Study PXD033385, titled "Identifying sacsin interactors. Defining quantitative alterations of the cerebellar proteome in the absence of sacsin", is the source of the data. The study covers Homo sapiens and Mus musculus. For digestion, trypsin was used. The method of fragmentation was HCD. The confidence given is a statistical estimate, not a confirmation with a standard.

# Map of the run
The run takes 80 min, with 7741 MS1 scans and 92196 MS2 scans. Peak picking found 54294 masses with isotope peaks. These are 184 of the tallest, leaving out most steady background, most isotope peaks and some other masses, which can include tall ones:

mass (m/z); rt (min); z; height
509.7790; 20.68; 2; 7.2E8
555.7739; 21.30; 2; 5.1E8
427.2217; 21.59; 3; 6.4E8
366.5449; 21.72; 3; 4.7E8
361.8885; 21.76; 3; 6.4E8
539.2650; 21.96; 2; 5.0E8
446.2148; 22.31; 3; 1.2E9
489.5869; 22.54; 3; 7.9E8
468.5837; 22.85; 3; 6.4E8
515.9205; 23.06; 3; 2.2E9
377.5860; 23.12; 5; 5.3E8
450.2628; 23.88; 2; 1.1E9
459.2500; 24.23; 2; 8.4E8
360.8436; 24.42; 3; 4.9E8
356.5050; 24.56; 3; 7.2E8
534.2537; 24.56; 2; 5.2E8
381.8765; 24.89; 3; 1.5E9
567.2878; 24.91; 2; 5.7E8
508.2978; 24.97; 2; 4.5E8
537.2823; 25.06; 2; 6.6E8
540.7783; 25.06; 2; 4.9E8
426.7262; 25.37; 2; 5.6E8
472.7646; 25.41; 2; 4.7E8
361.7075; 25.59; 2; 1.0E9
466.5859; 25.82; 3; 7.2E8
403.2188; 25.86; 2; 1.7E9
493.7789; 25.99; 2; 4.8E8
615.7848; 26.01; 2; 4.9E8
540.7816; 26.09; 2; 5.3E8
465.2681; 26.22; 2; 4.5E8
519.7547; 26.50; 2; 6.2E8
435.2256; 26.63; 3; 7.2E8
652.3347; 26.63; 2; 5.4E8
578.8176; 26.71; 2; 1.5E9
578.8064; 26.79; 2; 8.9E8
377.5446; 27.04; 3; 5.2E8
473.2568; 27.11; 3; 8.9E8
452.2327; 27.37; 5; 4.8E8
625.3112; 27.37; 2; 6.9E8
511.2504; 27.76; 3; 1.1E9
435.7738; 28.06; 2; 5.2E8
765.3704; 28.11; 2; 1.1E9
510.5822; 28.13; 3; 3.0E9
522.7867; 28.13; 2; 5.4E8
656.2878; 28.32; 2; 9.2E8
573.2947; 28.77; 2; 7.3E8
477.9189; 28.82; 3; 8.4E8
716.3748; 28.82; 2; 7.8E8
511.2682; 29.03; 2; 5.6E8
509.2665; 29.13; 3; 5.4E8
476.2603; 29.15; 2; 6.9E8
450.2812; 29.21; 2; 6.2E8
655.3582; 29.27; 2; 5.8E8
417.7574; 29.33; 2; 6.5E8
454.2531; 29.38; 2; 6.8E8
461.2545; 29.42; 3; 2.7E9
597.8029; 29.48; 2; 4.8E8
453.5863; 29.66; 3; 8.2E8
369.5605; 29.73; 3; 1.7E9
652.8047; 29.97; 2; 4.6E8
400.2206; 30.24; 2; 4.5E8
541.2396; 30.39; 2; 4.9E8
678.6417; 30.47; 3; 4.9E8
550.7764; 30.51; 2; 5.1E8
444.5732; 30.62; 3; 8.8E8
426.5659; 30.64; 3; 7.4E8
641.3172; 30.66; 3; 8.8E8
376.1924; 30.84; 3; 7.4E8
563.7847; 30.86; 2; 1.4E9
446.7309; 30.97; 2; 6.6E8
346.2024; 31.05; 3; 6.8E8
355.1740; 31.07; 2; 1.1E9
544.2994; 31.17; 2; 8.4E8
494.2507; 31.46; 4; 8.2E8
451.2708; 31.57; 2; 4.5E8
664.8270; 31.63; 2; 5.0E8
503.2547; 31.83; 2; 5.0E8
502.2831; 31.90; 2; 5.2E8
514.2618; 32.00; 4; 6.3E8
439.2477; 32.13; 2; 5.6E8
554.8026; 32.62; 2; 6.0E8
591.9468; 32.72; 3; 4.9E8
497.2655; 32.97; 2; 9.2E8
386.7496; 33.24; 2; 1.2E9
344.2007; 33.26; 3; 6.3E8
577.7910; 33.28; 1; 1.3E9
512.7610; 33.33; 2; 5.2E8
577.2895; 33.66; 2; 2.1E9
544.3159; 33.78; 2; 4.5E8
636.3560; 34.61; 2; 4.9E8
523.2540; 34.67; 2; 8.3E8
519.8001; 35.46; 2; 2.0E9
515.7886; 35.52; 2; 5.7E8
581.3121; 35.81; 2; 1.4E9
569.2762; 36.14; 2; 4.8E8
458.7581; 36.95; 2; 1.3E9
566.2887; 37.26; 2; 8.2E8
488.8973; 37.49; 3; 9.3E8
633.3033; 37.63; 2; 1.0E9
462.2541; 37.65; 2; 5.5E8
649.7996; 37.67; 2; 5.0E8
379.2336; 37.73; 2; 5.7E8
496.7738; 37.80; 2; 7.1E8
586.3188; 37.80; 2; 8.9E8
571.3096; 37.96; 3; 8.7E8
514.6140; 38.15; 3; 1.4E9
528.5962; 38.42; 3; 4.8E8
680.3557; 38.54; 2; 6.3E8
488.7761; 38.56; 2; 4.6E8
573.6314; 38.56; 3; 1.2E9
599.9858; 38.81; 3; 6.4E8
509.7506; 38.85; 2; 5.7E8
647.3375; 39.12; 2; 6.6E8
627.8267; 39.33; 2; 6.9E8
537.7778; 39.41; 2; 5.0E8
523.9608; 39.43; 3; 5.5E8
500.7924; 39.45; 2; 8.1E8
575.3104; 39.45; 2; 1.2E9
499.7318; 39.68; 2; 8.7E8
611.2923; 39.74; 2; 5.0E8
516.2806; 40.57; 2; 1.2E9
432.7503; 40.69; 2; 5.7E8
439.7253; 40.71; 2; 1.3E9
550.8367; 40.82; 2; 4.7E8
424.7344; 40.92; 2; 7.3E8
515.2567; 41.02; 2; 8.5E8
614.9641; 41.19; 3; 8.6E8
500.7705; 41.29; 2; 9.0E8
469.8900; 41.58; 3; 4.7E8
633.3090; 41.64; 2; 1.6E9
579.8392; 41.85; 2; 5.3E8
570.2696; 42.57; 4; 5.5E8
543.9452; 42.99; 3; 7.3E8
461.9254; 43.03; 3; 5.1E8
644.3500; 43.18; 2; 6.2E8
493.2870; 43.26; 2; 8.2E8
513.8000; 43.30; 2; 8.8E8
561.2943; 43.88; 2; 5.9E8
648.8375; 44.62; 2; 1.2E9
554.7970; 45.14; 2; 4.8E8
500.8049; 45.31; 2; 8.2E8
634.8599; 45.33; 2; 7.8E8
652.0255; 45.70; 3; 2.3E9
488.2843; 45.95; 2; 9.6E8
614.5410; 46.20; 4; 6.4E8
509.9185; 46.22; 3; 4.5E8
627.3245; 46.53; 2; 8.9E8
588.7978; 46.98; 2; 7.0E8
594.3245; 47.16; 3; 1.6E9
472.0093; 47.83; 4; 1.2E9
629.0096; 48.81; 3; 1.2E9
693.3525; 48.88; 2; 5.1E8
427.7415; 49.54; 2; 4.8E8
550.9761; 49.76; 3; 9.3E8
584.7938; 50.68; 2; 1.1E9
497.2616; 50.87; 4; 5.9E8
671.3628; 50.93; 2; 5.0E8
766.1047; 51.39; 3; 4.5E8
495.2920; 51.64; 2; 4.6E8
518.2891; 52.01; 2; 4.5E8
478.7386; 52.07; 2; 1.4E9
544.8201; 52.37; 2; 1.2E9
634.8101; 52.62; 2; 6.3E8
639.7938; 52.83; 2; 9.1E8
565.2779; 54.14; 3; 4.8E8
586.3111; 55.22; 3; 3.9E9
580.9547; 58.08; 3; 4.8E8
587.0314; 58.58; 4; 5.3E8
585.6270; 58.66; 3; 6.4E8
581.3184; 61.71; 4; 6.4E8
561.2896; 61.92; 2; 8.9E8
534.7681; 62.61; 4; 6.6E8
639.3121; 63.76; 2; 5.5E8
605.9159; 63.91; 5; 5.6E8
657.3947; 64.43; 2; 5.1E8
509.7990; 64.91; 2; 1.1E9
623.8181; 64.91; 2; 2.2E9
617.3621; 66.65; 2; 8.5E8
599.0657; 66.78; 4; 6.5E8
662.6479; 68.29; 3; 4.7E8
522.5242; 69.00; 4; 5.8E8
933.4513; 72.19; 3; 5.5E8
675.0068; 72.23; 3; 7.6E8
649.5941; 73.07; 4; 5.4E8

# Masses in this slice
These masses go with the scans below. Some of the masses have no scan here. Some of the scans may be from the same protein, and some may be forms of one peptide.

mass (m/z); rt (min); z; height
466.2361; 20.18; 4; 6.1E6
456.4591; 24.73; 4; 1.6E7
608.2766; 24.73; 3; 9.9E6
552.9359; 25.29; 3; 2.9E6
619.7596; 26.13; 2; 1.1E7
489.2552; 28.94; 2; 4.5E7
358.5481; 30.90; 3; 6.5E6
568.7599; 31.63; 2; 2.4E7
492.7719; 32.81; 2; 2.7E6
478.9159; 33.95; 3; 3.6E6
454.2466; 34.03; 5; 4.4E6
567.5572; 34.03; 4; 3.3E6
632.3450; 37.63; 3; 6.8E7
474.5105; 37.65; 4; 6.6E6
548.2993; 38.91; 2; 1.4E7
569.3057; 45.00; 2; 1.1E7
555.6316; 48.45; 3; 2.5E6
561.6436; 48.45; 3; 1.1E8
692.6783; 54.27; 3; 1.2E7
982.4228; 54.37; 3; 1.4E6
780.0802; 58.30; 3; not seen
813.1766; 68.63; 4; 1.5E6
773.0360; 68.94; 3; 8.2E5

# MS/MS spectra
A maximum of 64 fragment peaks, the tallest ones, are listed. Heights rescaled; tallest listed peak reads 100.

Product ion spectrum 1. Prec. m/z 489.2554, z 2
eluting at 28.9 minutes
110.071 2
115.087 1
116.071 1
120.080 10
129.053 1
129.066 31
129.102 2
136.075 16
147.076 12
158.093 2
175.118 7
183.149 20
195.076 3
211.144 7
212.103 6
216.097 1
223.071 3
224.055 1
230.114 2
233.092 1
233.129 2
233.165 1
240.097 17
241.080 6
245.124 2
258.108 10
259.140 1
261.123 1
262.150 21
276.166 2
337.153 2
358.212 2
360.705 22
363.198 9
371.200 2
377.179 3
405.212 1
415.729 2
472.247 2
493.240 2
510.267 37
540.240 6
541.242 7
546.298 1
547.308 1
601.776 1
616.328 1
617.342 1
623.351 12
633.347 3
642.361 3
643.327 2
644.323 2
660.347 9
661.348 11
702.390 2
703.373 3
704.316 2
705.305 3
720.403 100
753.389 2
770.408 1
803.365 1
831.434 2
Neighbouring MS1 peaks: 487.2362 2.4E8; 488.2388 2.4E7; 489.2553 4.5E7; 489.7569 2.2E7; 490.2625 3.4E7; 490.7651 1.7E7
Assigned peaks: y1 +R = 175.118 | y2 +T = 276.166 | y3 +S = 363.198 | y4 +F = 510.267 | y5 +I = 623.351 | y6 +P = 720.403 | y6^2+ = 360.705 | b2 +EQ = 258.108 | y1-NH3 = 158.093 | y2-NH3 = 259.140 | y4-NH3 = 493.240 | y6-H2O = 702.390 | y6-NH3 = 703.373 | y7-NH3 = 831.434 | y7-H2O^2+ = 415.729 | b2-H2O = 240.097 | b2-NH3 = 241.080 | b3-H2O = 337.153 | a2 = 230.114 | internal PI-CO = 183.149 | internal PI = 211.144 | internal PIF = 358.212 | imm. F = 120.080
Putative peptide: EQPIFSTR, probability 99%
Protein: Homer protein homolog 3 (Homer3, Q99JP6) (or a close relative)

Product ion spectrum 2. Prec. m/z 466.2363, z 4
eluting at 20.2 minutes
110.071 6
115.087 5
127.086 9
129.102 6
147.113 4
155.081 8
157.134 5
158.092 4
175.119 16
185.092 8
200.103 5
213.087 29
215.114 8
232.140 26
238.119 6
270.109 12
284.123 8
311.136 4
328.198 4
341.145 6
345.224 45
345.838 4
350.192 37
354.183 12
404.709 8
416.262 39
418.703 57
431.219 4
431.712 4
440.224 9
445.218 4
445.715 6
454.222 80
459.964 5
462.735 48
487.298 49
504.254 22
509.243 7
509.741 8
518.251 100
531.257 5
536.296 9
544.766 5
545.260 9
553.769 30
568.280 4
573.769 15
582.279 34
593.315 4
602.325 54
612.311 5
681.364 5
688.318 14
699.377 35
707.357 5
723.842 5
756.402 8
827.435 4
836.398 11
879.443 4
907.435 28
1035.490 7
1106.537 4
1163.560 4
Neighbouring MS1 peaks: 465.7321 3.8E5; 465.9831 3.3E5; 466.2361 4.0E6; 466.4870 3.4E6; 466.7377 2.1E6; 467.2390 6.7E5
Assigned peaks: y1 +R = 175.119 | y2 +G = 232.140 | y3 +L = 345.224 | y4 +A = 416.262 | y5 +A = 487.298 | y6 +D = 602.325 | y7 +P = 699.377 | y7^2+ = 350.192 | y8 +G = 756.402 | y9 +A = 827.435 | b4 = 536.296 | b5 +G = 593.315 | b6 +N = 707.357 | b6^2+ = 354.183 | b7 +E = 836.398 | b7^2+ = 418.703 | b8 +A = 907.435 | b8^2+ = 454.222 | b9 +Q = 1035.490 | b9^2+ = 518.251 | b9^3+ = 345.838 | b10 +A = 1106.537 | b10^2+ = 553.769 | b11 +G = 1163.560 | b11^2+ = 582.279 | b13^2+ +PD = 688.318 | b14^2+ +A = 723.842 | y1-NH3 = 158.092 | y2-NH3 = 215.114 | y3-NH3 = 328.198 | y7-H2O = 681.364 | b2-NH3^2+ = 127.086 | b8-H2O^2+ = 445.218 | b9-H2O^2+ = 509.243 | b9-NH3^2+ = 509.741 | b10-H2O^2+ = 544.766 | b10-NH3^2+ = 545.260 | b11-NH3^2+ = 573.769 | a8 = 879.443 | internal GP = 155.081 | internal PD-CO = 185.092 | internal AQ = 200.103 | internal PD = 213.087 | internal GPD = 270.109 | internal PDA = 284.123 | internal AGPD = 341.145 | imm. H = 110.071
Putative peptide: LREHGNEAQAGPDAALGR, probability 99%
Protein: a variant or close relative of 3'(2'),5'-bisphosphate nucleotidase 1 (Bpnt1, Q9Z0S1)

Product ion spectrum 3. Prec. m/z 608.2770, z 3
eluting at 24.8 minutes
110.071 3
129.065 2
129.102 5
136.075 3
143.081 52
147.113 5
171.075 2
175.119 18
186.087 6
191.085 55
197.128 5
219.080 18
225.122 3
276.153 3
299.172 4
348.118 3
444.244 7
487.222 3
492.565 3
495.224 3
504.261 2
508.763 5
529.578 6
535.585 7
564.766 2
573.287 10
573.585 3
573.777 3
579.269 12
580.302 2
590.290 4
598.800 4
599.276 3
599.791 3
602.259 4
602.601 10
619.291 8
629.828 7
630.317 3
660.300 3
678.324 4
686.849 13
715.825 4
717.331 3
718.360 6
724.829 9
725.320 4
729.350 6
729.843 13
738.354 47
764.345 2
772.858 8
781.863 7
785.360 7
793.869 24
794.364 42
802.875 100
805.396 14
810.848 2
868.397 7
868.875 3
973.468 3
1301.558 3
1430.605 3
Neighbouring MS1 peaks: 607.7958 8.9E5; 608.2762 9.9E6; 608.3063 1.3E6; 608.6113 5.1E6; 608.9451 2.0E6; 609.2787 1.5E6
Assigned peaks: y1 +R = 175.119 | y7^2+ = 444.244 | y8^2+ +E = 508.763 | y9^2+ +E = 573.287 | y10^2+ +L = 629.828 | y11^2+ +N = 686.849 | y12^2+ +C = 738.354 | y13^2+ +E = 802.875 | y13^3+ = 535.585 | y14^2+ +M = 868.397 | y14^3+ = 579.269 | b2 +SM = 219.080 | b3 +E = 348.118 | y12-H2O^2+ = 729.350 | y12-NH3^2+ = 729.843 | y13-H2O^2+ = 793.869 | y13-NH3^2+ = 794.364 | a2 = 191.085 | prec-NH3^3+ = 602.601
Putative peptide: SMECNLEEARAERER, probability 99%
Protein: Homer protein homolog 3 (Homer3, Q99JP6)

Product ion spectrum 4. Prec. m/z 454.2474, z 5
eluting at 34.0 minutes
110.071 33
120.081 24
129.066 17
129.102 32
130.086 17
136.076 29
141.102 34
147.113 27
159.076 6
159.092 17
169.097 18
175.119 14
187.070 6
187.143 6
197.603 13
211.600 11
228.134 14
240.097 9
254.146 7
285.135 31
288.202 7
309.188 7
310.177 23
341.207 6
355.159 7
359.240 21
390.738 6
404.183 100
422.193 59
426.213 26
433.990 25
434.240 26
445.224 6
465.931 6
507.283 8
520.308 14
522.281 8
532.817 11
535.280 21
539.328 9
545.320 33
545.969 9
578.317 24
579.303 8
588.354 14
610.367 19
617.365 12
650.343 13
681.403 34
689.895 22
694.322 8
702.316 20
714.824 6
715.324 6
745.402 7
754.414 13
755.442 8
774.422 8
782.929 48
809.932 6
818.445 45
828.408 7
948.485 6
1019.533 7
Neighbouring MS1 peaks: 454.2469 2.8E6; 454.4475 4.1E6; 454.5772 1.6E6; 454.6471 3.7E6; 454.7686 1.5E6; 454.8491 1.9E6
Assigned peaks: y1 +K = 147.113 | y2 +Y = 310.177 | y4 +PI = 520.308 | y5 +P = 617.365 | y5^2+ = 309.188 | y8^2+ +YRK = 532.817 | y11^2+ +SNI = 689.895 | y12^2+ +E = 754.414 | y13^2+ +G = 782.929 | y13^3+ = 522.281 | y14^2+ +A = 818.445 | y14^3+ = 545.969 | y15^3+ +P = 578.317 | b2 +HF = 285.135 | b3 +H = 422.193 | b3^2+ = 211.600 | b4 +I = 535.280 | b8^2+ = 445.224 | y1-H2O = 129.102 | y1-NH3 = 130.086 | y12-H2O^2+ = 745.402 | y13-NH3^2+ = 774.422 | y14-NH3^2+ = 809.932 | b3-H2O = 404.183 | a4 = 507.283 | internal AG = 129.066 | internal PA-CO = 141.102 | internal GE-CO = 159.076 | internal PA = 169.097 | internal GE = 187.070 | internal NI = 228.134 | internal PAGE = 355.159 | internal YRKP = 545.320 | imm. H = 110.071 | imm. F = 120.081 | imm. Y = 136.076
Putative peptide: HFHIPAGESNIYRKPPIYK, probability 99%
Protein: Actin-binding LIM protein 3 (Ablim3, Q69ZX8)

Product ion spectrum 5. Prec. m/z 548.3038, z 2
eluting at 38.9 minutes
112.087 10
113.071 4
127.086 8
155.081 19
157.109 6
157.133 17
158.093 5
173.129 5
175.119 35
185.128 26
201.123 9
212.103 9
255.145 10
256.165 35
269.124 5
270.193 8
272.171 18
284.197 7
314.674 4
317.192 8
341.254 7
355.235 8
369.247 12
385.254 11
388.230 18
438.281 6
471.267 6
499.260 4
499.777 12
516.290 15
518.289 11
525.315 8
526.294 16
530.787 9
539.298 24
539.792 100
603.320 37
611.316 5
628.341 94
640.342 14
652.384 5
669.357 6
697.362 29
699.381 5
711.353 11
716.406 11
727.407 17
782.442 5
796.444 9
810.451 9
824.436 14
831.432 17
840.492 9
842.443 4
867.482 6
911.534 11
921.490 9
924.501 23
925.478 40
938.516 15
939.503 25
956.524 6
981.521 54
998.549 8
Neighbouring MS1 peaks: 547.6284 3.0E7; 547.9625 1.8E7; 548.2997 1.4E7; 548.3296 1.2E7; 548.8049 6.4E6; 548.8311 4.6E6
Assigned peaks: y1 +R = 175.119 | y2 +P = 272.171 | y3 +L = 385.254 | y11 = 939.503 | b9 = 711.353 | b10 +L = 824.436 | b11 +P = 921.490 | y1-H2O = 157.109 | y1-NH3 = 158.093 | y2-NH3 = 255.145 | a10 = 796.444 | prec-H2O^2+ = 539.298 | prec-NH3^2+ = 539.792 | internal GPG = 212.103 | imm. R-NH3 = 112.087
Putative peptide: RGAGAGPGSLPR, probability 90%
Protein: Nephrocystin-3 (Nphp3, Q7TNH6)
Likely also present: ALALVPGTPTR, charge 2, m/z 548.33; its peaks: b2 = 185.128 | b3 = 256.165 | b4 = 369.247 | y6 = 628.341 | y7 = 727.407 | y8 = 840.492 | y9 = 911.534

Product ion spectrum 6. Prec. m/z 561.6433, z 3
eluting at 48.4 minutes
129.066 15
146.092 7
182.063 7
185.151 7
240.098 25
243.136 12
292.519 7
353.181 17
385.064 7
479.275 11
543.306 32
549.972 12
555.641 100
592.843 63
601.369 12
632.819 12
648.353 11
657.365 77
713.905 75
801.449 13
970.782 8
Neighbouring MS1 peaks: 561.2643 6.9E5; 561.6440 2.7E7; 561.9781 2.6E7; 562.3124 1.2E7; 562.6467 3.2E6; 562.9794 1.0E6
Assigned peaks: y5 = 601.369 | y7 +AE = 801.449 | y8^2+ +R = 479.275 | y9^2+ +Q = 543.306 | y10^2+ +V = 592.843 | y11^2+ +E = 657.365 | y12^2+ +L = 713.905 | y11-H2O^2+ = 648.353 | b2-NH3 = 240.098 | b3-NH3 = 353.181 | b11-H2O^2+ = 632.819 | prec-H2O^3+ = 555.641 | internal LE = 243.136
Putative peptide: QQLEVQRAEAELLR, probability 99%
Protein: Homer protein homolog 3 (Homer3, Q99JP6)

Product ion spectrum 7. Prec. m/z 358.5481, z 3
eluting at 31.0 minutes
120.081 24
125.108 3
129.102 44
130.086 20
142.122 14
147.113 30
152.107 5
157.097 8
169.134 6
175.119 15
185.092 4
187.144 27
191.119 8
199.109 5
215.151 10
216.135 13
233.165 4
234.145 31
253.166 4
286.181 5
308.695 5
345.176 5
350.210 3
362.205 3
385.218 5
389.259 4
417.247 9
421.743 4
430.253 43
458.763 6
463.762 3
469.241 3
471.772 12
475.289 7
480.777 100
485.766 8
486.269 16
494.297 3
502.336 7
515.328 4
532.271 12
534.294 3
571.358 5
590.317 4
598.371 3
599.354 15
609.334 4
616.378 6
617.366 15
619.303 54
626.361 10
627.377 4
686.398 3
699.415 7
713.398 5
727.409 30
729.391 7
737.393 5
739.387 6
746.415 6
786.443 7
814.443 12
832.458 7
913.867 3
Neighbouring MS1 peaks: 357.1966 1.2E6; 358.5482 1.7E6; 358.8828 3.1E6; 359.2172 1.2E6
Assigned peaks: y1 +K = 147.113 | y2 +S = 234.145 | y3 +Q = 362.205 | y4 +L = 475.289 | y5 +D = 590.317 | y6 +R = 746.415 | y7^2+ +L = 430.253 | y8^2+ +T = 480.777 | b5 = 599.354 | y1-H2O = 129.102 | y1-NH3 = 130.086 | y2-H2O = 216.135 | y3-NH3 = 345.176 | y6-NH3 = 729.391 | y7-NH3^2+ = 421.743 | y8-H2O^2+ = 471.772 | a2 = 187.144 | a5 = 571.358 | internal LRD = 385.218 | internal TLRD = 486.269
Putative peptide: LTLRDLQSK, probability 99%
Protein: ADP-ribosylation factor-binding protein GGA1 (Gga1, Q8R0H9)

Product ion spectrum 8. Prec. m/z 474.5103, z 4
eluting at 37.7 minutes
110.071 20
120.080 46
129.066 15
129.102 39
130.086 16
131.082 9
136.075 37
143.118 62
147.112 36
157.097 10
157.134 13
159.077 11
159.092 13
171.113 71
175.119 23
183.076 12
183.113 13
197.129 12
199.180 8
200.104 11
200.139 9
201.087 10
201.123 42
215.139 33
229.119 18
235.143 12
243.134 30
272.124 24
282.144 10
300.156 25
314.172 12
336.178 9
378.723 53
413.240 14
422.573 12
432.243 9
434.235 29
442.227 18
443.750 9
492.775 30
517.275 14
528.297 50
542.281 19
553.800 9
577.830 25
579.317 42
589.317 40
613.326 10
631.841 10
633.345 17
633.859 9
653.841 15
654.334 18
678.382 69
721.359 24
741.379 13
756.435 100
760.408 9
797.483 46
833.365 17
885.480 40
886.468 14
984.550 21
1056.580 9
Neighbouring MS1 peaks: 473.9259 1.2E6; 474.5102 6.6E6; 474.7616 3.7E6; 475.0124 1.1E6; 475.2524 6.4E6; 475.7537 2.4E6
Assigned peaks: y1 +K = 147.112 | y7 = 756.435 | y7^2+ = 378.723 | y8 +E = 885.480 | y9 +V = 984.550 | y9^2+ = 492.775 | y10^2+ +A = 528.297 | y11^2+ +V = 577.830 | b2 +VA = 171.113 | b3 +E = 300.156 | b4 +L = 413.240 | b5 +E = 542.281 | b6 +A = 613.326 | b7 +Q = 741.379 | y1-H2O = 129.102 | y1-NH3 = 130.086 | y8-H2O^2+ = 434.235 | y12-NH3^2+ = 633.345 | b3-H2O = 282.144 | a2 = 143.118 | internal AG = 129.066 | internal AE-H2O = 183.076 | internal PV = 197.129 | internal AQ = 200.104 | internal AE = 201.087 | internal VE-CO = 201.123 | internal EL-CO = 215.139 | internal VE = 229.119 | internal EL = 243.134 | internal AEL = 314.172 | internal LEAQ = 442.227
Putative peptide: VAELEAQVAVEPVRAGEK, probability 99%
Protein: Homer protein homolog 3 (Homer3, Q99JP6)
Likely also present: DGVVFGVEK, charge 2, m/z 475.25; its peaks: b3 = 272.124 | y4 = 432.243 | y5 = 579.317 | y6 = 678.382

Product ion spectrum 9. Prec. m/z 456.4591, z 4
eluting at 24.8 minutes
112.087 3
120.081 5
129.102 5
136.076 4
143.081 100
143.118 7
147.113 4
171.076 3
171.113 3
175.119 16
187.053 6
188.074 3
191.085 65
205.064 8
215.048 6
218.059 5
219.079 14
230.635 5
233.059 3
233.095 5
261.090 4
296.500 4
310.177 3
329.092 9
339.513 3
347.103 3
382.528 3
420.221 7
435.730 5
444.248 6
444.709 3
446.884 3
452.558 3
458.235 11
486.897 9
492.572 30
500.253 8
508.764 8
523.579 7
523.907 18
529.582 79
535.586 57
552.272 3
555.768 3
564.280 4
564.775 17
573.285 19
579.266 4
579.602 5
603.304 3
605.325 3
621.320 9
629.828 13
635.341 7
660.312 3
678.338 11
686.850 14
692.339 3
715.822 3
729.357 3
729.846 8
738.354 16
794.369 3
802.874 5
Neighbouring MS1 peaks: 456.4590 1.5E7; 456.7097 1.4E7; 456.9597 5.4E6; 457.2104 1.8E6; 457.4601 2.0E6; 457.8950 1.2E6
Same neutral mass as scan 3, in a different charge state and at about the same time. Recurring here: scan 3's y8^2+, y9^2+, y10^2+, y11^2+, y12^2+, y13^2+, y13^3+ and y14^3+.
Assigned peaks: y1 +R = 175.119 | y3^2+ +RE = 230.635 | y7^2+ = 444.248 | y7^3+ = 296.500 | y8^2+ +E = 508.764 | y8^3+ = 339.513 | y9^2+ +E = 573.285 | y9^3+ = 382.528 | y10^2+ +L = 629.828 | y10^3+ = 420.221 | y11^2+ +N = 686.850 | y11^3+ = 458.235 | y12^2+ +C = 738.354 | y12^3+ = 492.572 | y13^2+ +E = 802.874 | y13^3+ = 535.586 | y14^3+ +M = 579.266 | b2 +SM = 219.079 | y7-NH3^2+ = 435.730 | y8-NH3^2+ = 500.253 | y9-H2O^2+ = 564.280 | y9-NH3^2+ = 564.775 | y10-NH3^2+ = 621.320 | y11-NH3^2+ = 678.338 | y12-NH3^2+ = 729.846 | y13-NH3^2+ = 794.369 | a2 = 191.085 | internal EC-CO = 205.064 | internal EC-H2O = 215.048 | internal CN = 218.059 | internal EC = 233.059 | internal ME-CO = 233.095 | internal ME = 261.090 | internal ECN-H2O = 329.092 | internal ECN = 347.103 | imm. R-NH3 = 112.087 | y14^3+ M+1 = 579.602
Putative peptide: SMECNLEEARAERER, probability 99%
Protein: Homer protein homolog 3 (Homer3, Q99JP6)

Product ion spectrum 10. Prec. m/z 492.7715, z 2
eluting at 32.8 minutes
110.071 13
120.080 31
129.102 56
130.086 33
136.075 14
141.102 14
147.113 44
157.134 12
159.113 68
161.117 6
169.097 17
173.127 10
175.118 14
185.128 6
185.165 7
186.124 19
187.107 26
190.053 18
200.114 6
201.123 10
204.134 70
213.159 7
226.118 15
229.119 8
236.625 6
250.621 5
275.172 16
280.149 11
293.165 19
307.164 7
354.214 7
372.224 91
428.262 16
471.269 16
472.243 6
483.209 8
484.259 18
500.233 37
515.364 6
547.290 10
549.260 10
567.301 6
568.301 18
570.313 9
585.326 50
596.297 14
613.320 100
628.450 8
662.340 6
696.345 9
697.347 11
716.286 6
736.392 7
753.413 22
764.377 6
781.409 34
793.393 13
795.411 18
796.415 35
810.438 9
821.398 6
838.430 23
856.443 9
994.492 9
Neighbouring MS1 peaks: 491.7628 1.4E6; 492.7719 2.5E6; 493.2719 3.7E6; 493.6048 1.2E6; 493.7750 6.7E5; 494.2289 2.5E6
Assigned peaks: y1 +K = 147.113 | y2 +G = 204.134 | y3 +A = 275.172 | y4 +P = 372.224 | b1 +(+43.01)-R = 200.114 | b3 +NW = 500.233 | b4 +I = 613.320 | b4^2+ = 307.164 | b6 +PA = 781.409 | b7 +G = 838.430 | y1-H2O = 129.102 | y1-NH3 = 130.086 | y2-H2O = 186.124 | y2-NH3 = 187.107 | y4-H2O = 354.214 | b3-NH3 = 483.209 | b4-NH3 = 596.297 | b6-NH3 = 764.377 | b7-NH3 = 821.398 | a3 = 472.243 | a4 = 585.326 | a6 = 753.413 | a7 = 810.438 | prec-NH3^2+ = 484.259 | internal PA-CO = 141.102 | internal PA = 169.097 | internal PAG = 226.118
Putative peptide: (+43.01)-RNWIPAGK, probability 90%
Protein: Homer protein homolog 3 (Homer3, Q99JP6)

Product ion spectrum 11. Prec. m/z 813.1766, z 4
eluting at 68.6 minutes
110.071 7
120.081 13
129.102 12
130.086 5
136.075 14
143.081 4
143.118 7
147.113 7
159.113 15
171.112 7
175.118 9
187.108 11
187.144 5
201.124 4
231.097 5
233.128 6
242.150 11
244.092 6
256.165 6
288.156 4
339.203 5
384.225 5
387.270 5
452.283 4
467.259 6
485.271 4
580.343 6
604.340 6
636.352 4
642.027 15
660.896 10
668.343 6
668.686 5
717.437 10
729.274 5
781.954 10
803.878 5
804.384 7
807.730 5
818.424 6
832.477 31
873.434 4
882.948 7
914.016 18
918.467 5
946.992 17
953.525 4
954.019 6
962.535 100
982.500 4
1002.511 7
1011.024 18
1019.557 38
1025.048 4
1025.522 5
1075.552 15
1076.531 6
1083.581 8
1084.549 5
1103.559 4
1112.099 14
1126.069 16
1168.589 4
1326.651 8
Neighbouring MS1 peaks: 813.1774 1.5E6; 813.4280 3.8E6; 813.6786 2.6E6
Assigned peaks: y1 +R = 175.118 | y3 +IV = 387.270 | y10^2+ = 604.340 | y11^2+ +L = 660.896 | y12^2+ +L = 717.437 | y13^2+ +E = 781.954 | y14^2+ +T = 832.477 | y15^2+ +Y = 914.016 | y16^2+ +P = 962.535 | y16^3+ = 642.027 | y17^2+ +N = 1019.557 | y18^2+ +Q = 1083.581 | y19^2+ +G = 1112.099 | b2 +AA = 143.081 | b3 +L = 256.165 | b4 +Q = 384.225 | b5 +T = 485.271 | y16-H2O^2+ = 953.525 | y16-NH3^2+ = 954.019 | b5-H2O = 467.259 | b6-H2O = 580.343 | internal IG-CO = 143.118 | internal IG = 171.112 | internal TE = 231.097 | internal LQ = 242.150 | internal DQ = 244.092 | imm. H = 110.071 | imm. Y = 136.075
Putative peptide: AALQTIGEDQGQNPYTELLVLEAHRDIVR, probability 99%
Protein: WD repeat-containing protein 41 (Wdr41, Q3UDP0)

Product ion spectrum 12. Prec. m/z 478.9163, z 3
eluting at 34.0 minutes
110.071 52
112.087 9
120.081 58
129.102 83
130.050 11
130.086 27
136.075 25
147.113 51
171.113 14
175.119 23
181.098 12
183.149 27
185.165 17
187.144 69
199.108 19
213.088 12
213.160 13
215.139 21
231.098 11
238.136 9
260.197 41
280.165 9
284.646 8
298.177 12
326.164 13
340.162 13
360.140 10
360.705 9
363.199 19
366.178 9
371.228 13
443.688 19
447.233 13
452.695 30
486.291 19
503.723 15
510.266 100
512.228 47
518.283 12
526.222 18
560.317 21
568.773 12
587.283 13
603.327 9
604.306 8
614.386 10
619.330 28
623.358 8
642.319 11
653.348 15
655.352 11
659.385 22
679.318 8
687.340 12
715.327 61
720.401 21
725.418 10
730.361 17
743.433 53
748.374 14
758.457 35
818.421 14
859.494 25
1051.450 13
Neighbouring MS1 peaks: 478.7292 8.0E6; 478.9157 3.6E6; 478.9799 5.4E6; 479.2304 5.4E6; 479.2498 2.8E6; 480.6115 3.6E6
Against scan 1, the neutral mass is about 457.23 Da heavier. The peaks in common include scan 1's y1, y3, y4, y5, y6 and y6^2+. Shifted by that mass: scan 1's b2 to 715.327 (b6 here).
Assigned peaks: y1 +R = 175.119 | y3 +ST = 363.199 | y4 +F = 510.266 | y5 +I = 623.358 | y6 +P = 720.401 | y6^2+ = 360.705 | y11^2+ = 653.348 | b1 +(+42.01)-S = 130.050 | b2 +T = 231.098 | b5 +ARE = 587.283 | b6 +Q = 715.327 | b2-H2O = 213.088 | a6 = 687.340 | imm. R-NH3 = 112.087 | imm. F = 120.081
Putative peptide: (+42.01)-STAREQPIFSTR, probability 99%
Protein: Homer protein homolog 3 (Homer3, Q99JP6)
Likely also present: KYDTDHSGFIETEELK, charge 4, m/z 478.73; its peaks: y1 = 147.113 | y2 = 260.197 | y4 = 518.283 | y5 = 619.330 | y6 = 748.374 | b9 = 1051.450

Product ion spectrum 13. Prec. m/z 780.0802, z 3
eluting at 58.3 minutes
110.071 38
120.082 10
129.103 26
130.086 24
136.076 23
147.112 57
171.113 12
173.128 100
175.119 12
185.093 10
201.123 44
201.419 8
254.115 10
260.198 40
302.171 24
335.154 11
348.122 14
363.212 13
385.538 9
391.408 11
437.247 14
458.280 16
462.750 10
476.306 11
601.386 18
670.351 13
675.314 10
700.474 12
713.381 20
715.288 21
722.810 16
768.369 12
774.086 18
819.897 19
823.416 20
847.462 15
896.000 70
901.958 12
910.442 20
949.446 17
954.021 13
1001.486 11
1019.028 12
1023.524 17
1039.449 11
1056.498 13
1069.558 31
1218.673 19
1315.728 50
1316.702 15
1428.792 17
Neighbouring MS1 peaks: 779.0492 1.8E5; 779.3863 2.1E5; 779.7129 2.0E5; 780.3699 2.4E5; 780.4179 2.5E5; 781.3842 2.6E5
Assigned peaks: y1 +K = 147.112 | y2 +L = 260.198 | y5 +ILD = 601.386 | y6 +V = 700.474 | y11 = 1218.673 | y12 +P = 1315.728 | y13 +L = 1428.792 | y15^2+ +HK = 847.462 | y16^2+ +P = 896.000 | y18^2+ +MD = 1019.028 | y19^2+ +T = 1069.558 | b2 +SL = 201.123 | b3 +T = 302.171 | b8 = 910.442 | b9 +L = 1023.524 | b15^2+ = 819.897 | y1-H2O = 129.103 | y1-NH3 = 130.086 | a2 = 173.128 | prec-H2O^3+ = 774.086 | internal PS = 185.093 | internal TMD = 348.122 | internal PHK = 363.212 | imm. H = 110.071
Putative peptide: SLTMDPHKLPSSSEQVILDLK, probability 99%
Protein: Protein MTSS 1 (Mtss1, Q8R1S4)

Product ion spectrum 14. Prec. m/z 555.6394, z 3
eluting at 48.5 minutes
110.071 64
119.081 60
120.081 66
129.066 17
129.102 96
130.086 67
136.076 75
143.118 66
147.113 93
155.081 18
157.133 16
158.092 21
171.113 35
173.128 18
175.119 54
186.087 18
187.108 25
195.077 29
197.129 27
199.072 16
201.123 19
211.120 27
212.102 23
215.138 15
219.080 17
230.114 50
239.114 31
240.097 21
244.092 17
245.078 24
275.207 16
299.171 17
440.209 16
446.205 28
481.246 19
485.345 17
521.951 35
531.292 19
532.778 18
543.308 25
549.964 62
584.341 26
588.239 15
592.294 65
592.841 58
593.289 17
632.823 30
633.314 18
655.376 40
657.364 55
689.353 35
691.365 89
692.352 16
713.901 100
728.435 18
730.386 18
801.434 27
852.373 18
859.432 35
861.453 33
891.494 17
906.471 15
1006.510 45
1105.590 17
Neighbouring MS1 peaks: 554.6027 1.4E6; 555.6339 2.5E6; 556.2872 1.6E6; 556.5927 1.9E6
Assigned peaks: none made
Putative peptide: unknown

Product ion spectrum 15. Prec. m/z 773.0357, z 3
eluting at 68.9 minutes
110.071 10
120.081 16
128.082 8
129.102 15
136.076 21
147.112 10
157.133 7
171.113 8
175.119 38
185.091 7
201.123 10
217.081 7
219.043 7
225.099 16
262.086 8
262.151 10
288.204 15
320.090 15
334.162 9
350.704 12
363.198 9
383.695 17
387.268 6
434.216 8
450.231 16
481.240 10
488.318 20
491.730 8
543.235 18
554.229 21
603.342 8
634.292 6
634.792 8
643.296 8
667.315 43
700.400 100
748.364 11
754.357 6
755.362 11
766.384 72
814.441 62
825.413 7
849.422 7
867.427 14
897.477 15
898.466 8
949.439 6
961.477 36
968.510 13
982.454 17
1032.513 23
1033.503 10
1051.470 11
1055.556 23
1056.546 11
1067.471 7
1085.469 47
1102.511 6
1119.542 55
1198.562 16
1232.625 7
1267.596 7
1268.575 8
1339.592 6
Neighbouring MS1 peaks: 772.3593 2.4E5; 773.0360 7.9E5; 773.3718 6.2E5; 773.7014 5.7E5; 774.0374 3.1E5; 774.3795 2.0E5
Assigned peaks: y1 +R = 175.119 | y2 +L = 288.204 | y3 +V = 387.268 | y4 +T = 488.318 | y5 +D = 603.342 | y6 +P = 700.400 | y6^2+ = 350.704 | y7 +N = 814.441 | y8 +M(+15.99) = 961.477 | y8^2+ = 481.240 | y9 +A = 1032.513 | y10 +S = 1119.542 | y11 +I = 1232.625 | b2 +SH = 225.099 | b5 +SNQ = 554.229 | b6 +L = 667.315 | b6^2+ = 334.162 | b7 +V = 766.384 | b7^2+ = 383.695 | b8 +T = 867.427 | b8^2+ = 434.216 | b9 +D = 982.454 | b9^2+ = 491.730 | b10 +C = 1085.469 | b10^2+ = 543.235 | b11 +I = 1198.562 | b12^2+ +S = 643.296 | y8-CH4SO = 897.477 | y9-CH4SO = 968.510 | y10-NH3 = 1102.511 | b7-H2O = 748.364 | b8-H2O = 849.422 | b10-H2O = 1067.471 | b12-NH3 = 1268.575 | b12-H2O^2+ = 634.292 | b12-NH3^2+ = 634.792 | b13-NH3 = 1339.592 | internal VT = 201.123 | internal TD = 217.081 | internal DC = 219.043 | internal M(+15.99)N = 262.086 | internal TDC = 320.090 | imm. H = 110.071
Putative peptide: SHSNQLVTDCISAM(+15.99)NPDTVLR, probability 99%
Protein: 3'(2'),5'-bisphosphate nucleotidase 1 (Bpnt1, Q9Z0S1)

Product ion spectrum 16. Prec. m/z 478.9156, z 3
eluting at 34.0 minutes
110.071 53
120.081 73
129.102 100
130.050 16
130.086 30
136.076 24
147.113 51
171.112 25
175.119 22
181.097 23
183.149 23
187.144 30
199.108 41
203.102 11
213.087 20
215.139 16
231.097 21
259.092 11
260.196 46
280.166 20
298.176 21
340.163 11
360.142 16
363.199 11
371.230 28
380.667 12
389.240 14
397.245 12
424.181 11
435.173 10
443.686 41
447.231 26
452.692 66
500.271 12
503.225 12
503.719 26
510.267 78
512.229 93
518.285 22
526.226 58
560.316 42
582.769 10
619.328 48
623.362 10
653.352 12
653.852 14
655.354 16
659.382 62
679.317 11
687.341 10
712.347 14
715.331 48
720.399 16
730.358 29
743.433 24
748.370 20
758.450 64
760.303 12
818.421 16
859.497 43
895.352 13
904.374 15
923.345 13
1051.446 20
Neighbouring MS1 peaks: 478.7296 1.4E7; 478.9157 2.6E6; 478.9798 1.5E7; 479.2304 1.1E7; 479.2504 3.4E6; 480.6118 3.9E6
Same precursor as scan 12 and at about the same time. Shared peaks include scan 12's b2, b6, y1, y3, y4, y5, y6 and y11^2+.
Assigned peaks: y1 +R = 175.119 | y3 +ST = 363.199 | y4 +F = 510.267 | y5 +I = 623.362 | y6 +P = 720.399 | y11^2+ = 653.352 | b1 +(+42.01)-S = 130.050 | b2 +T = 231.097 | b6 = 715.331 | b2-H2O = 213.087 | a2 = 203.102 | a6 = 687.341 | imm. F = 120.081 | y11^2+ M+1 = 653.852
Putative peptide: (+42.01)-STAREQPIFSTR, probability 99%
Protein: Homer protein homolog 3 (Homer3, Q99JP6)
Likely also present: KYDTDHSGFIETEELK, charge 4, m/z 478.73; its peaks: y1 = 147.113 | y2 = 260.196 | y3 = 389.240 | y4 = 518.285 | y5 = 619.328 | y6 = 748.370 | b8 = 904.374 | b9 = 1051.446

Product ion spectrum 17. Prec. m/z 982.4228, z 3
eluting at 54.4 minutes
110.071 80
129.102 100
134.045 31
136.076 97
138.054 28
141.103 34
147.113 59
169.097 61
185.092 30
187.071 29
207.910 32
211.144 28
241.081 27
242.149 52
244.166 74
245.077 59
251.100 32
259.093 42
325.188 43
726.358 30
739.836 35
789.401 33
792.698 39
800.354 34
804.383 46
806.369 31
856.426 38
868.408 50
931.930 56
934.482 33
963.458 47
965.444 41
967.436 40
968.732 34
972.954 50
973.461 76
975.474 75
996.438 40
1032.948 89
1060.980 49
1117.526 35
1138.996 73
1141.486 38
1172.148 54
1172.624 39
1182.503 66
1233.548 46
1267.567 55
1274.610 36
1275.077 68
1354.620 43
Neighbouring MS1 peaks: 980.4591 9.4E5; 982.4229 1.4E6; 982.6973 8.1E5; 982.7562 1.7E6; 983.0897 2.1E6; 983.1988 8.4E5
Assigned peaks: y1 +K = 147.113 | y2 +P = 244.166 | y7 = 789.401 | y8 +W = 975.474 | y10 +EY = 1267.567 | y11 +S = 1354.620 | y17^2+ = 1032.948 | y19^2+ +PD = 1138.996 | y20^2+ +S = 1182.503 | b2 +YS = 251.100 | b10 = 1141.486 | y1-H2O = 129.102 | imm. H = 110.071 | imm. Y = 136.076
Putative peptide: YSPAYSPDPYYASESEYWTYHGSPK, probability 90%
Protein: Actin-binding LIM protein 3 (Ablim3, Q69ZX8)

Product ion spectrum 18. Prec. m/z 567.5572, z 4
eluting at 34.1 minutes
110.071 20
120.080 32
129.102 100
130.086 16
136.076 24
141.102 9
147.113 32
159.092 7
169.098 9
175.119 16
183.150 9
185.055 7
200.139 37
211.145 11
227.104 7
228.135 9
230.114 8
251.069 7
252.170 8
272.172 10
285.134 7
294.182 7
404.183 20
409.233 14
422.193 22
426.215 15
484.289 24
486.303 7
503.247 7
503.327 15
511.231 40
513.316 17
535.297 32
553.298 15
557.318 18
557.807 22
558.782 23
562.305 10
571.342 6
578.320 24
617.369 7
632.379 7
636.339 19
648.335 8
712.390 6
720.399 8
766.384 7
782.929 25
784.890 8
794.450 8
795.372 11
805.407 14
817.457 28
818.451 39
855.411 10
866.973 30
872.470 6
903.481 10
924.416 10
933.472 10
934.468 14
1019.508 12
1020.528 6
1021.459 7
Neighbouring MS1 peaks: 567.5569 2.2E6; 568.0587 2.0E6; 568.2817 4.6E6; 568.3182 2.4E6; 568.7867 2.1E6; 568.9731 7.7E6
Same neutral mass as scan 4, in a different charge state and at about the same time. Shared peaks include that scan's b2, b3, y1, y5, y13^2+, y14^2+ and y15^3+.
Assigned peaks: y1 +K = 147.113 | y5 = 617.369 | y13^2+ = 782.929 | y14^2+ +A = 818.451 | y15^2+ +P = 866.973 | y15^3+ = 578.320 | b2 +HF = 285.134 | b3 +H = 422.193 | y1-H2O = 129.102 | y1-NH3 = 130.086 | b3-H2O = 404.183 | imm. H = 110.071 | imm. F = 120.080 | imm. Y = 136.076
Putative peptide: HFHIPAGESNIYRKPPIYK, probability 90%
Protein: Actin-binding LIM protein 3 (Ablim3, Q69ZX8)

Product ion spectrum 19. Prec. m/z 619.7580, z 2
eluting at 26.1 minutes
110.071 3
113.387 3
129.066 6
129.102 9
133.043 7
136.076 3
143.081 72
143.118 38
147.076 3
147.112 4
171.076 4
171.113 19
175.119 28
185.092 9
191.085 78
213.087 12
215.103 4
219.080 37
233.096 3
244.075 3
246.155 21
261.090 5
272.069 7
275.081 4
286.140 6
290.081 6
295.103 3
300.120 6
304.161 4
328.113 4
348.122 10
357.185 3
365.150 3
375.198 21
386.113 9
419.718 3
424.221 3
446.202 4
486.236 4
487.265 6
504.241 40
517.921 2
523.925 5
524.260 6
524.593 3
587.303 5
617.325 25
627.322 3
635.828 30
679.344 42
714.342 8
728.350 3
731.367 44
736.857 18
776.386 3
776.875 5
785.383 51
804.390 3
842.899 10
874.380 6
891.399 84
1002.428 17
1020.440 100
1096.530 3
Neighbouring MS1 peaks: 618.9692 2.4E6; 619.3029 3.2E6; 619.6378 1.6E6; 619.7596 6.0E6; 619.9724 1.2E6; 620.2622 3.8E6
Against scan 9, this peptide measures about 584.31 Da lighter. Recurring here: that scan's b2 and y1. Moved by the same mass, divided by the ion's charge: scan 9's y12^2+ to 446.202 (y7^2+ here).
Assigned peaks: y1 +R = 175.119 | y2 +A = 246.155 | y3 +E = 375.198 | y4 +E = 504.241 | y5 +L = 617.325 | y6 +N = 731.367 | y7 +C(+57.02) = 891.399 | y7^2+ = 446.202 | y8 +E = 1020.440 | b2 +SM = 219.080 | b3 +E = 348.122 | y3-H2O = 357.185 | y6-NH3 = 714.342 | y8-H2O = 1002.428 | a2 = 191.085 | internal ME-CO = 233.096 | internal ME = 261.090 | internal EC(+57.02)-H2O = 272.069 | internal C(+57.02)N = 275.081 | internal EC(+57.02) = 290.081 | imm. C(cam) = 133.043
Putative peptide: SMEC(+57.02)NLEEAR, probability 99%
Protein: Homer protein homolog 3 (Homer3, Q99JP6)

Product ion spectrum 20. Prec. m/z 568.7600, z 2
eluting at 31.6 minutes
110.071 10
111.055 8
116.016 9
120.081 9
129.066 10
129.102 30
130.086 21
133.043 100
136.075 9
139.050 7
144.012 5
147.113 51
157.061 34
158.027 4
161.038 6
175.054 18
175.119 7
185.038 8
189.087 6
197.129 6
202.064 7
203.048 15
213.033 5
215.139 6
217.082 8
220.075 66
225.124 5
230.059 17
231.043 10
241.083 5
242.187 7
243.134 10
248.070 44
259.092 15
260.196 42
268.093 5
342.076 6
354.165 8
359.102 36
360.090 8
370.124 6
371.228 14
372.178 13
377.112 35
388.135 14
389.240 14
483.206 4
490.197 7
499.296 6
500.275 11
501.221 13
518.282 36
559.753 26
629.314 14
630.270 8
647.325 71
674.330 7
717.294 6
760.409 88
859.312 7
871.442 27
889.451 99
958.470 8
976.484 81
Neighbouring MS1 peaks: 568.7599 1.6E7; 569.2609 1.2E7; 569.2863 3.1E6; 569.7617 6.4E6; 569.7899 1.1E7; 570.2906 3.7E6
Assigned peaks: y1 +K = 147.113 | y2 +L = 260.196 | y3 +E = 389.240 | y4 +E = 518.282 | y5 +E = 647.325 | y6 +L = 760.409 | y7 +E = 889.451 | y8 +S = 976.484 | b2 +C(+57.02)S = 248.070 | b3 +E = 377.112 | b4 +L = 490.197 | y1-H2O = 129.102 | y1-NH3 = 130.086 | y2-H2O = 242.187 | y3-H2O = 371.228 | y4-H2O = 500.275 | y5-H2O = 629.314 | y7-H2O = 871.442 | y8-H2O = 958.470 | b2-H2O = 230.059 | b3-H2O = 359.102 | b7-H2O = 859.312 | a1 = 133.043 | a2 = 220.075 | prec-H2O^2+ = 559.753 | internal SE-CO = 189.087 | internal EL-CO = 215.139 | internal SE = 217.082 | internal EL-H2O = 225.124 | internal EE-H2O = 241.083 | internal EL = 243.134 | internal EE = 259.092 | internal ELE-H2O = 354.165 | internal EEE-H2O = 370.124 | internal ELE = 372.178 | internal EEE = 388.135 | internal ELEE = 501.221
Putative peptide: C(+57.02)SELEEELK, probability 99%
Protein: a variant or close relative of Tropomyosin alpha-1 chain (Tpm1, P58771)

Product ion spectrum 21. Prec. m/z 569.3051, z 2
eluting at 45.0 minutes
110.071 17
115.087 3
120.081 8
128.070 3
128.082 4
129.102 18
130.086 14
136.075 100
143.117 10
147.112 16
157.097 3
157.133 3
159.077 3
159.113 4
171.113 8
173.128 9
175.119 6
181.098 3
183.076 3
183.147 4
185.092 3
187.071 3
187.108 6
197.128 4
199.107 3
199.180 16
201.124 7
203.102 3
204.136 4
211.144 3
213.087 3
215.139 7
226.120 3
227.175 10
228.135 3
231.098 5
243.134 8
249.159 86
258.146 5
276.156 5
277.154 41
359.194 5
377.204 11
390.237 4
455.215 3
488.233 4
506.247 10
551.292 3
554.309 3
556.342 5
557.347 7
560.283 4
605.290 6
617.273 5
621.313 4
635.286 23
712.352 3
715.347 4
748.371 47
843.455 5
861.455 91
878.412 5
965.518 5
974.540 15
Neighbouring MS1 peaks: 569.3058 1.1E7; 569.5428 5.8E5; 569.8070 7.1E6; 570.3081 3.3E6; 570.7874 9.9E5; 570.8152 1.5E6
Assigned peaks: y1 +K = 147.112 | y2 +E = 276.156 | y3 +T = 377.204 | y4 +E = 506.247 | y5 +E = 635.286 | y6 +L = 748.371 | y7 +L = 861.455 | y8 +L = 974.540 | b2 +YL = 277.154 | b3 +L = 390.237 | y1-H2O = 129.102 | y1-NH3 = 130.086 | y2-H2O = 258.146 | y3-H2O = 359.194 | y4-H2O = 488.233 | y5-H2O = 617.273 | a2 = 249.159 | internal LL-CO = 199.180 | internal ET-CO = 203.102 | internal ET-H2O = 213.087 | internal LE-CO = 215.139 | internal LL = 227.175 | internal ET = 231.098 | internal LE = 243.134 | imm. Y = 136.075
Putative peptide: YLLLEETEK, probability 99%
Protein: Protein MTSS 1 (Mtss1, Q8R1S4) (or a close relative)

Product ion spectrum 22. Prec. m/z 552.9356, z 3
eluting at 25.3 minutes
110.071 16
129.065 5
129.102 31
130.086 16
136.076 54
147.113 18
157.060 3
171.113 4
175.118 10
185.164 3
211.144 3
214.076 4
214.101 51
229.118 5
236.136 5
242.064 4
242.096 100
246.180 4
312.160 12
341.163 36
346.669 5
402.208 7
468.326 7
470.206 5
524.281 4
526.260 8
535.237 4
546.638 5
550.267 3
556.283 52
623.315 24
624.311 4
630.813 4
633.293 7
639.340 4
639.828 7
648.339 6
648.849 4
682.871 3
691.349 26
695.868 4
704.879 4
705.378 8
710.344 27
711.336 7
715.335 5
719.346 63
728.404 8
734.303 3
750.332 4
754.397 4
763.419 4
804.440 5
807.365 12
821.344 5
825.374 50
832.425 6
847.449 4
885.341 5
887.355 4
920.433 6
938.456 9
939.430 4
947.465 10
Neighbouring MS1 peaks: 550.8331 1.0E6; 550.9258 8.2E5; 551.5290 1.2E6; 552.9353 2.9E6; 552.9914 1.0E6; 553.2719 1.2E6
Assigned peaks: y1 +R = 175.118 | y4 +TYS = 526.260 | y5 +P = 623.315 | y5^2+ = 312.160 | y6 +S = 710.344 | y7 +D = 825.374 | y8 +I = 938.456 | y13^2+ = 715.335 | b4 = 402.208 | b6 +PG = 556.283 | b7 +Y = 719.346 | b8 +I = 832.425 | b9 +D = 947.465 | y6-H2O^2+ = 346.669 | y7-H2O = 807.365 | a7 = 691.349 | a8 = 804.440 | internal ID = 229.118 | imm. Y = 136.076
Putative peptide: RASSPGYIDSPTYSR, probability 99%
Protein: Actin-binding LIM protein 3 (Ablim3, Q69ZX8)

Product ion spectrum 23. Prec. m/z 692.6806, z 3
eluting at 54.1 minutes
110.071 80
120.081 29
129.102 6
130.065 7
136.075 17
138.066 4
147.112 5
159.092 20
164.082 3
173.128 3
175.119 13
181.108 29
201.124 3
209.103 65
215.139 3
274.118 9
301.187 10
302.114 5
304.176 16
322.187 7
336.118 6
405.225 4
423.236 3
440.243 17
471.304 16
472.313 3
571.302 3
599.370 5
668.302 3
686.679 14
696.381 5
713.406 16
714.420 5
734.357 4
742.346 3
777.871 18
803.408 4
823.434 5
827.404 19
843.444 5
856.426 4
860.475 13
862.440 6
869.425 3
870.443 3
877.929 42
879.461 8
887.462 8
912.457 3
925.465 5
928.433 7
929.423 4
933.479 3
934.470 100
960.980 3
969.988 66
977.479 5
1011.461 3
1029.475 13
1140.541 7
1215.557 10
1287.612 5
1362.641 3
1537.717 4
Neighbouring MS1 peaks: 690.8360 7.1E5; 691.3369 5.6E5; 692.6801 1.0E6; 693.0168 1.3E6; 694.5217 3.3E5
Assigned peaks: y1 +R = 175.119 | y7^2+ = 440.243 | y11^2+ = 734.357 | y12^2+ +S = 777.871 | y13^2+ +V = 827.404 | y14^2+ +T = 877.929 | y15^2+ +L = 934.470 | y16^2+ +A = 969.988 | b2 +HA = 209.103 | b3 +L = 322.187 | b4 +T = 423.236 | y8-NH3 = 977.479 | y9-NH3 = 1140.541 | y10-NH3 = 1287.612 | y12-NH3 = 1537.717 | y15-H2O^2+ = 925.465 | y16-H2O^2+ = 960.980 | b3-H2O = 304.176 | b4-H2O = 405.225 | a2 = 181.108 | prec-H2O^3+ = 686.679 | internal TV-CO = 173.128 | internal TV = 201.124 | internal LT = 215.139 | imm. H = 110.071 | imm. F = 120.081 | imm. Y = 136.075
Putative peptide: HALTVSYFYDATRNVYR, probability 99%
Protein: Homer protein homolog 3 (Homer3, Q99JP6)

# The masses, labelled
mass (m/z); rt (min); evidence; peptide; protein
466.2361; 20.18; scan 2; LREHGNEAQAGPDAALGR; a variant or close relative of Bpnt1
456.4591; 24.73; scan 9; SMECNLEEARAERER; Homer3
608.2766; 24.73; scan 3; SMECNLEEARAERER; Homer3
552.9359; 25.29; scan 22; RASSPGYIDSPTYSR; Ablim3
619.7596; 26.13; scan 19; SMEC(+57.02)NLEEAR; Homer3
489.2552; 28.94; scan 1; EQPIFSTR; Homer3 (or a close relative)
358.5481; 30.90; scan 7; LTLRDLQSK; Gga1
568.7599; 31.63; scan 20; C(+57.02)SELEEELK; a variant or close relative of Tpm1
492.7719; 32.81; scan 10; (+43.01)-RNWIPAGK; Homer3
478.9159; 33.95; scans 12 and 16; (+42.01)-STAREQPIFSTR; Homer3
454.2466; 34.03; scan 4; HFHIPAGESNIYRKPPIYK; Ablim3
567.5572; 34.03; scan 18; HFHIPAGESNIYRKPPIYK; Ablim3
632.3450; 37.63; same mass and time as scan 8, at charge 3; VAELEAQVAVEPVRAGEK; Homer3
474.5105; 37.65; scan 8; VAELEAQVAVEPVRAGEK; Homer3
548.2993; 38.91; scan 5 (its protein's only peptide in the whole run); RGAGAGPGSLPR; Nphp3 (rests on one peptide)
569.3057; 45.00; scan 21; YLLLEETEK; Mtss1 (or a close relative)
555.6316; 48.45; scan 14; unlabelled; -
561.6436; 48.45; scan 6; QQLEVQRAEAELLR; Homer3
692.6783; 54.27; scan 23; HALTVSYFYDATRNVYR; Homer3
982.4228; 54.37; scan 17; YSPAYSPDPYYASESEYWTYHGSPK; Ablim3
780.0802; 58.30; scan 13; SLTMDPHKLPSSSEQVILDLK; Mtss1
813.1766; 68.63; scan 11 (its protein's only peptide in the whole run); AALQTIGEDQGQNPYTELLVLEAHRDIVR; Wdr41 (rests on one peptide)
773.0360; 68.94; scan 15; SHSNQLVTDCISAM(+15.99)NPDTVLR; Bpnt1

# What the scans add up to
- Scans 1, 3, 6, 8, 9, 10, 12, 16, 19 and 23: 8 peptides of Homer protein homolog 3 (Homer3, Q99JP6). These scans cover residues 2-13, 25-49, 215-228, 231-248 and 308-322 of its 356 residues. 1 of the peptides could also come from a close relative.
- Scans 2 and 15: 2 peptides of 3'(2'),5'-bisphosphate nucleotidase 1 (Bpnt1, Q9Z0S1) or of its close relatives.
- Scans 4, 17, 18 and 22: 3 peptides of Actin-binding LIM protein 3 (Ablim3, Q69ZX8). These scans cover residues 370-384, 429-447 and 470-494 of its 682 residues.
- Scans 13 and 21: 2 peptides of Protein MTSS 1 (Mtss1, Q8R1S4). These scans cover residues 177-185 and 232-252 of its 759 residues. 1 of the peptides could also come from a close relative.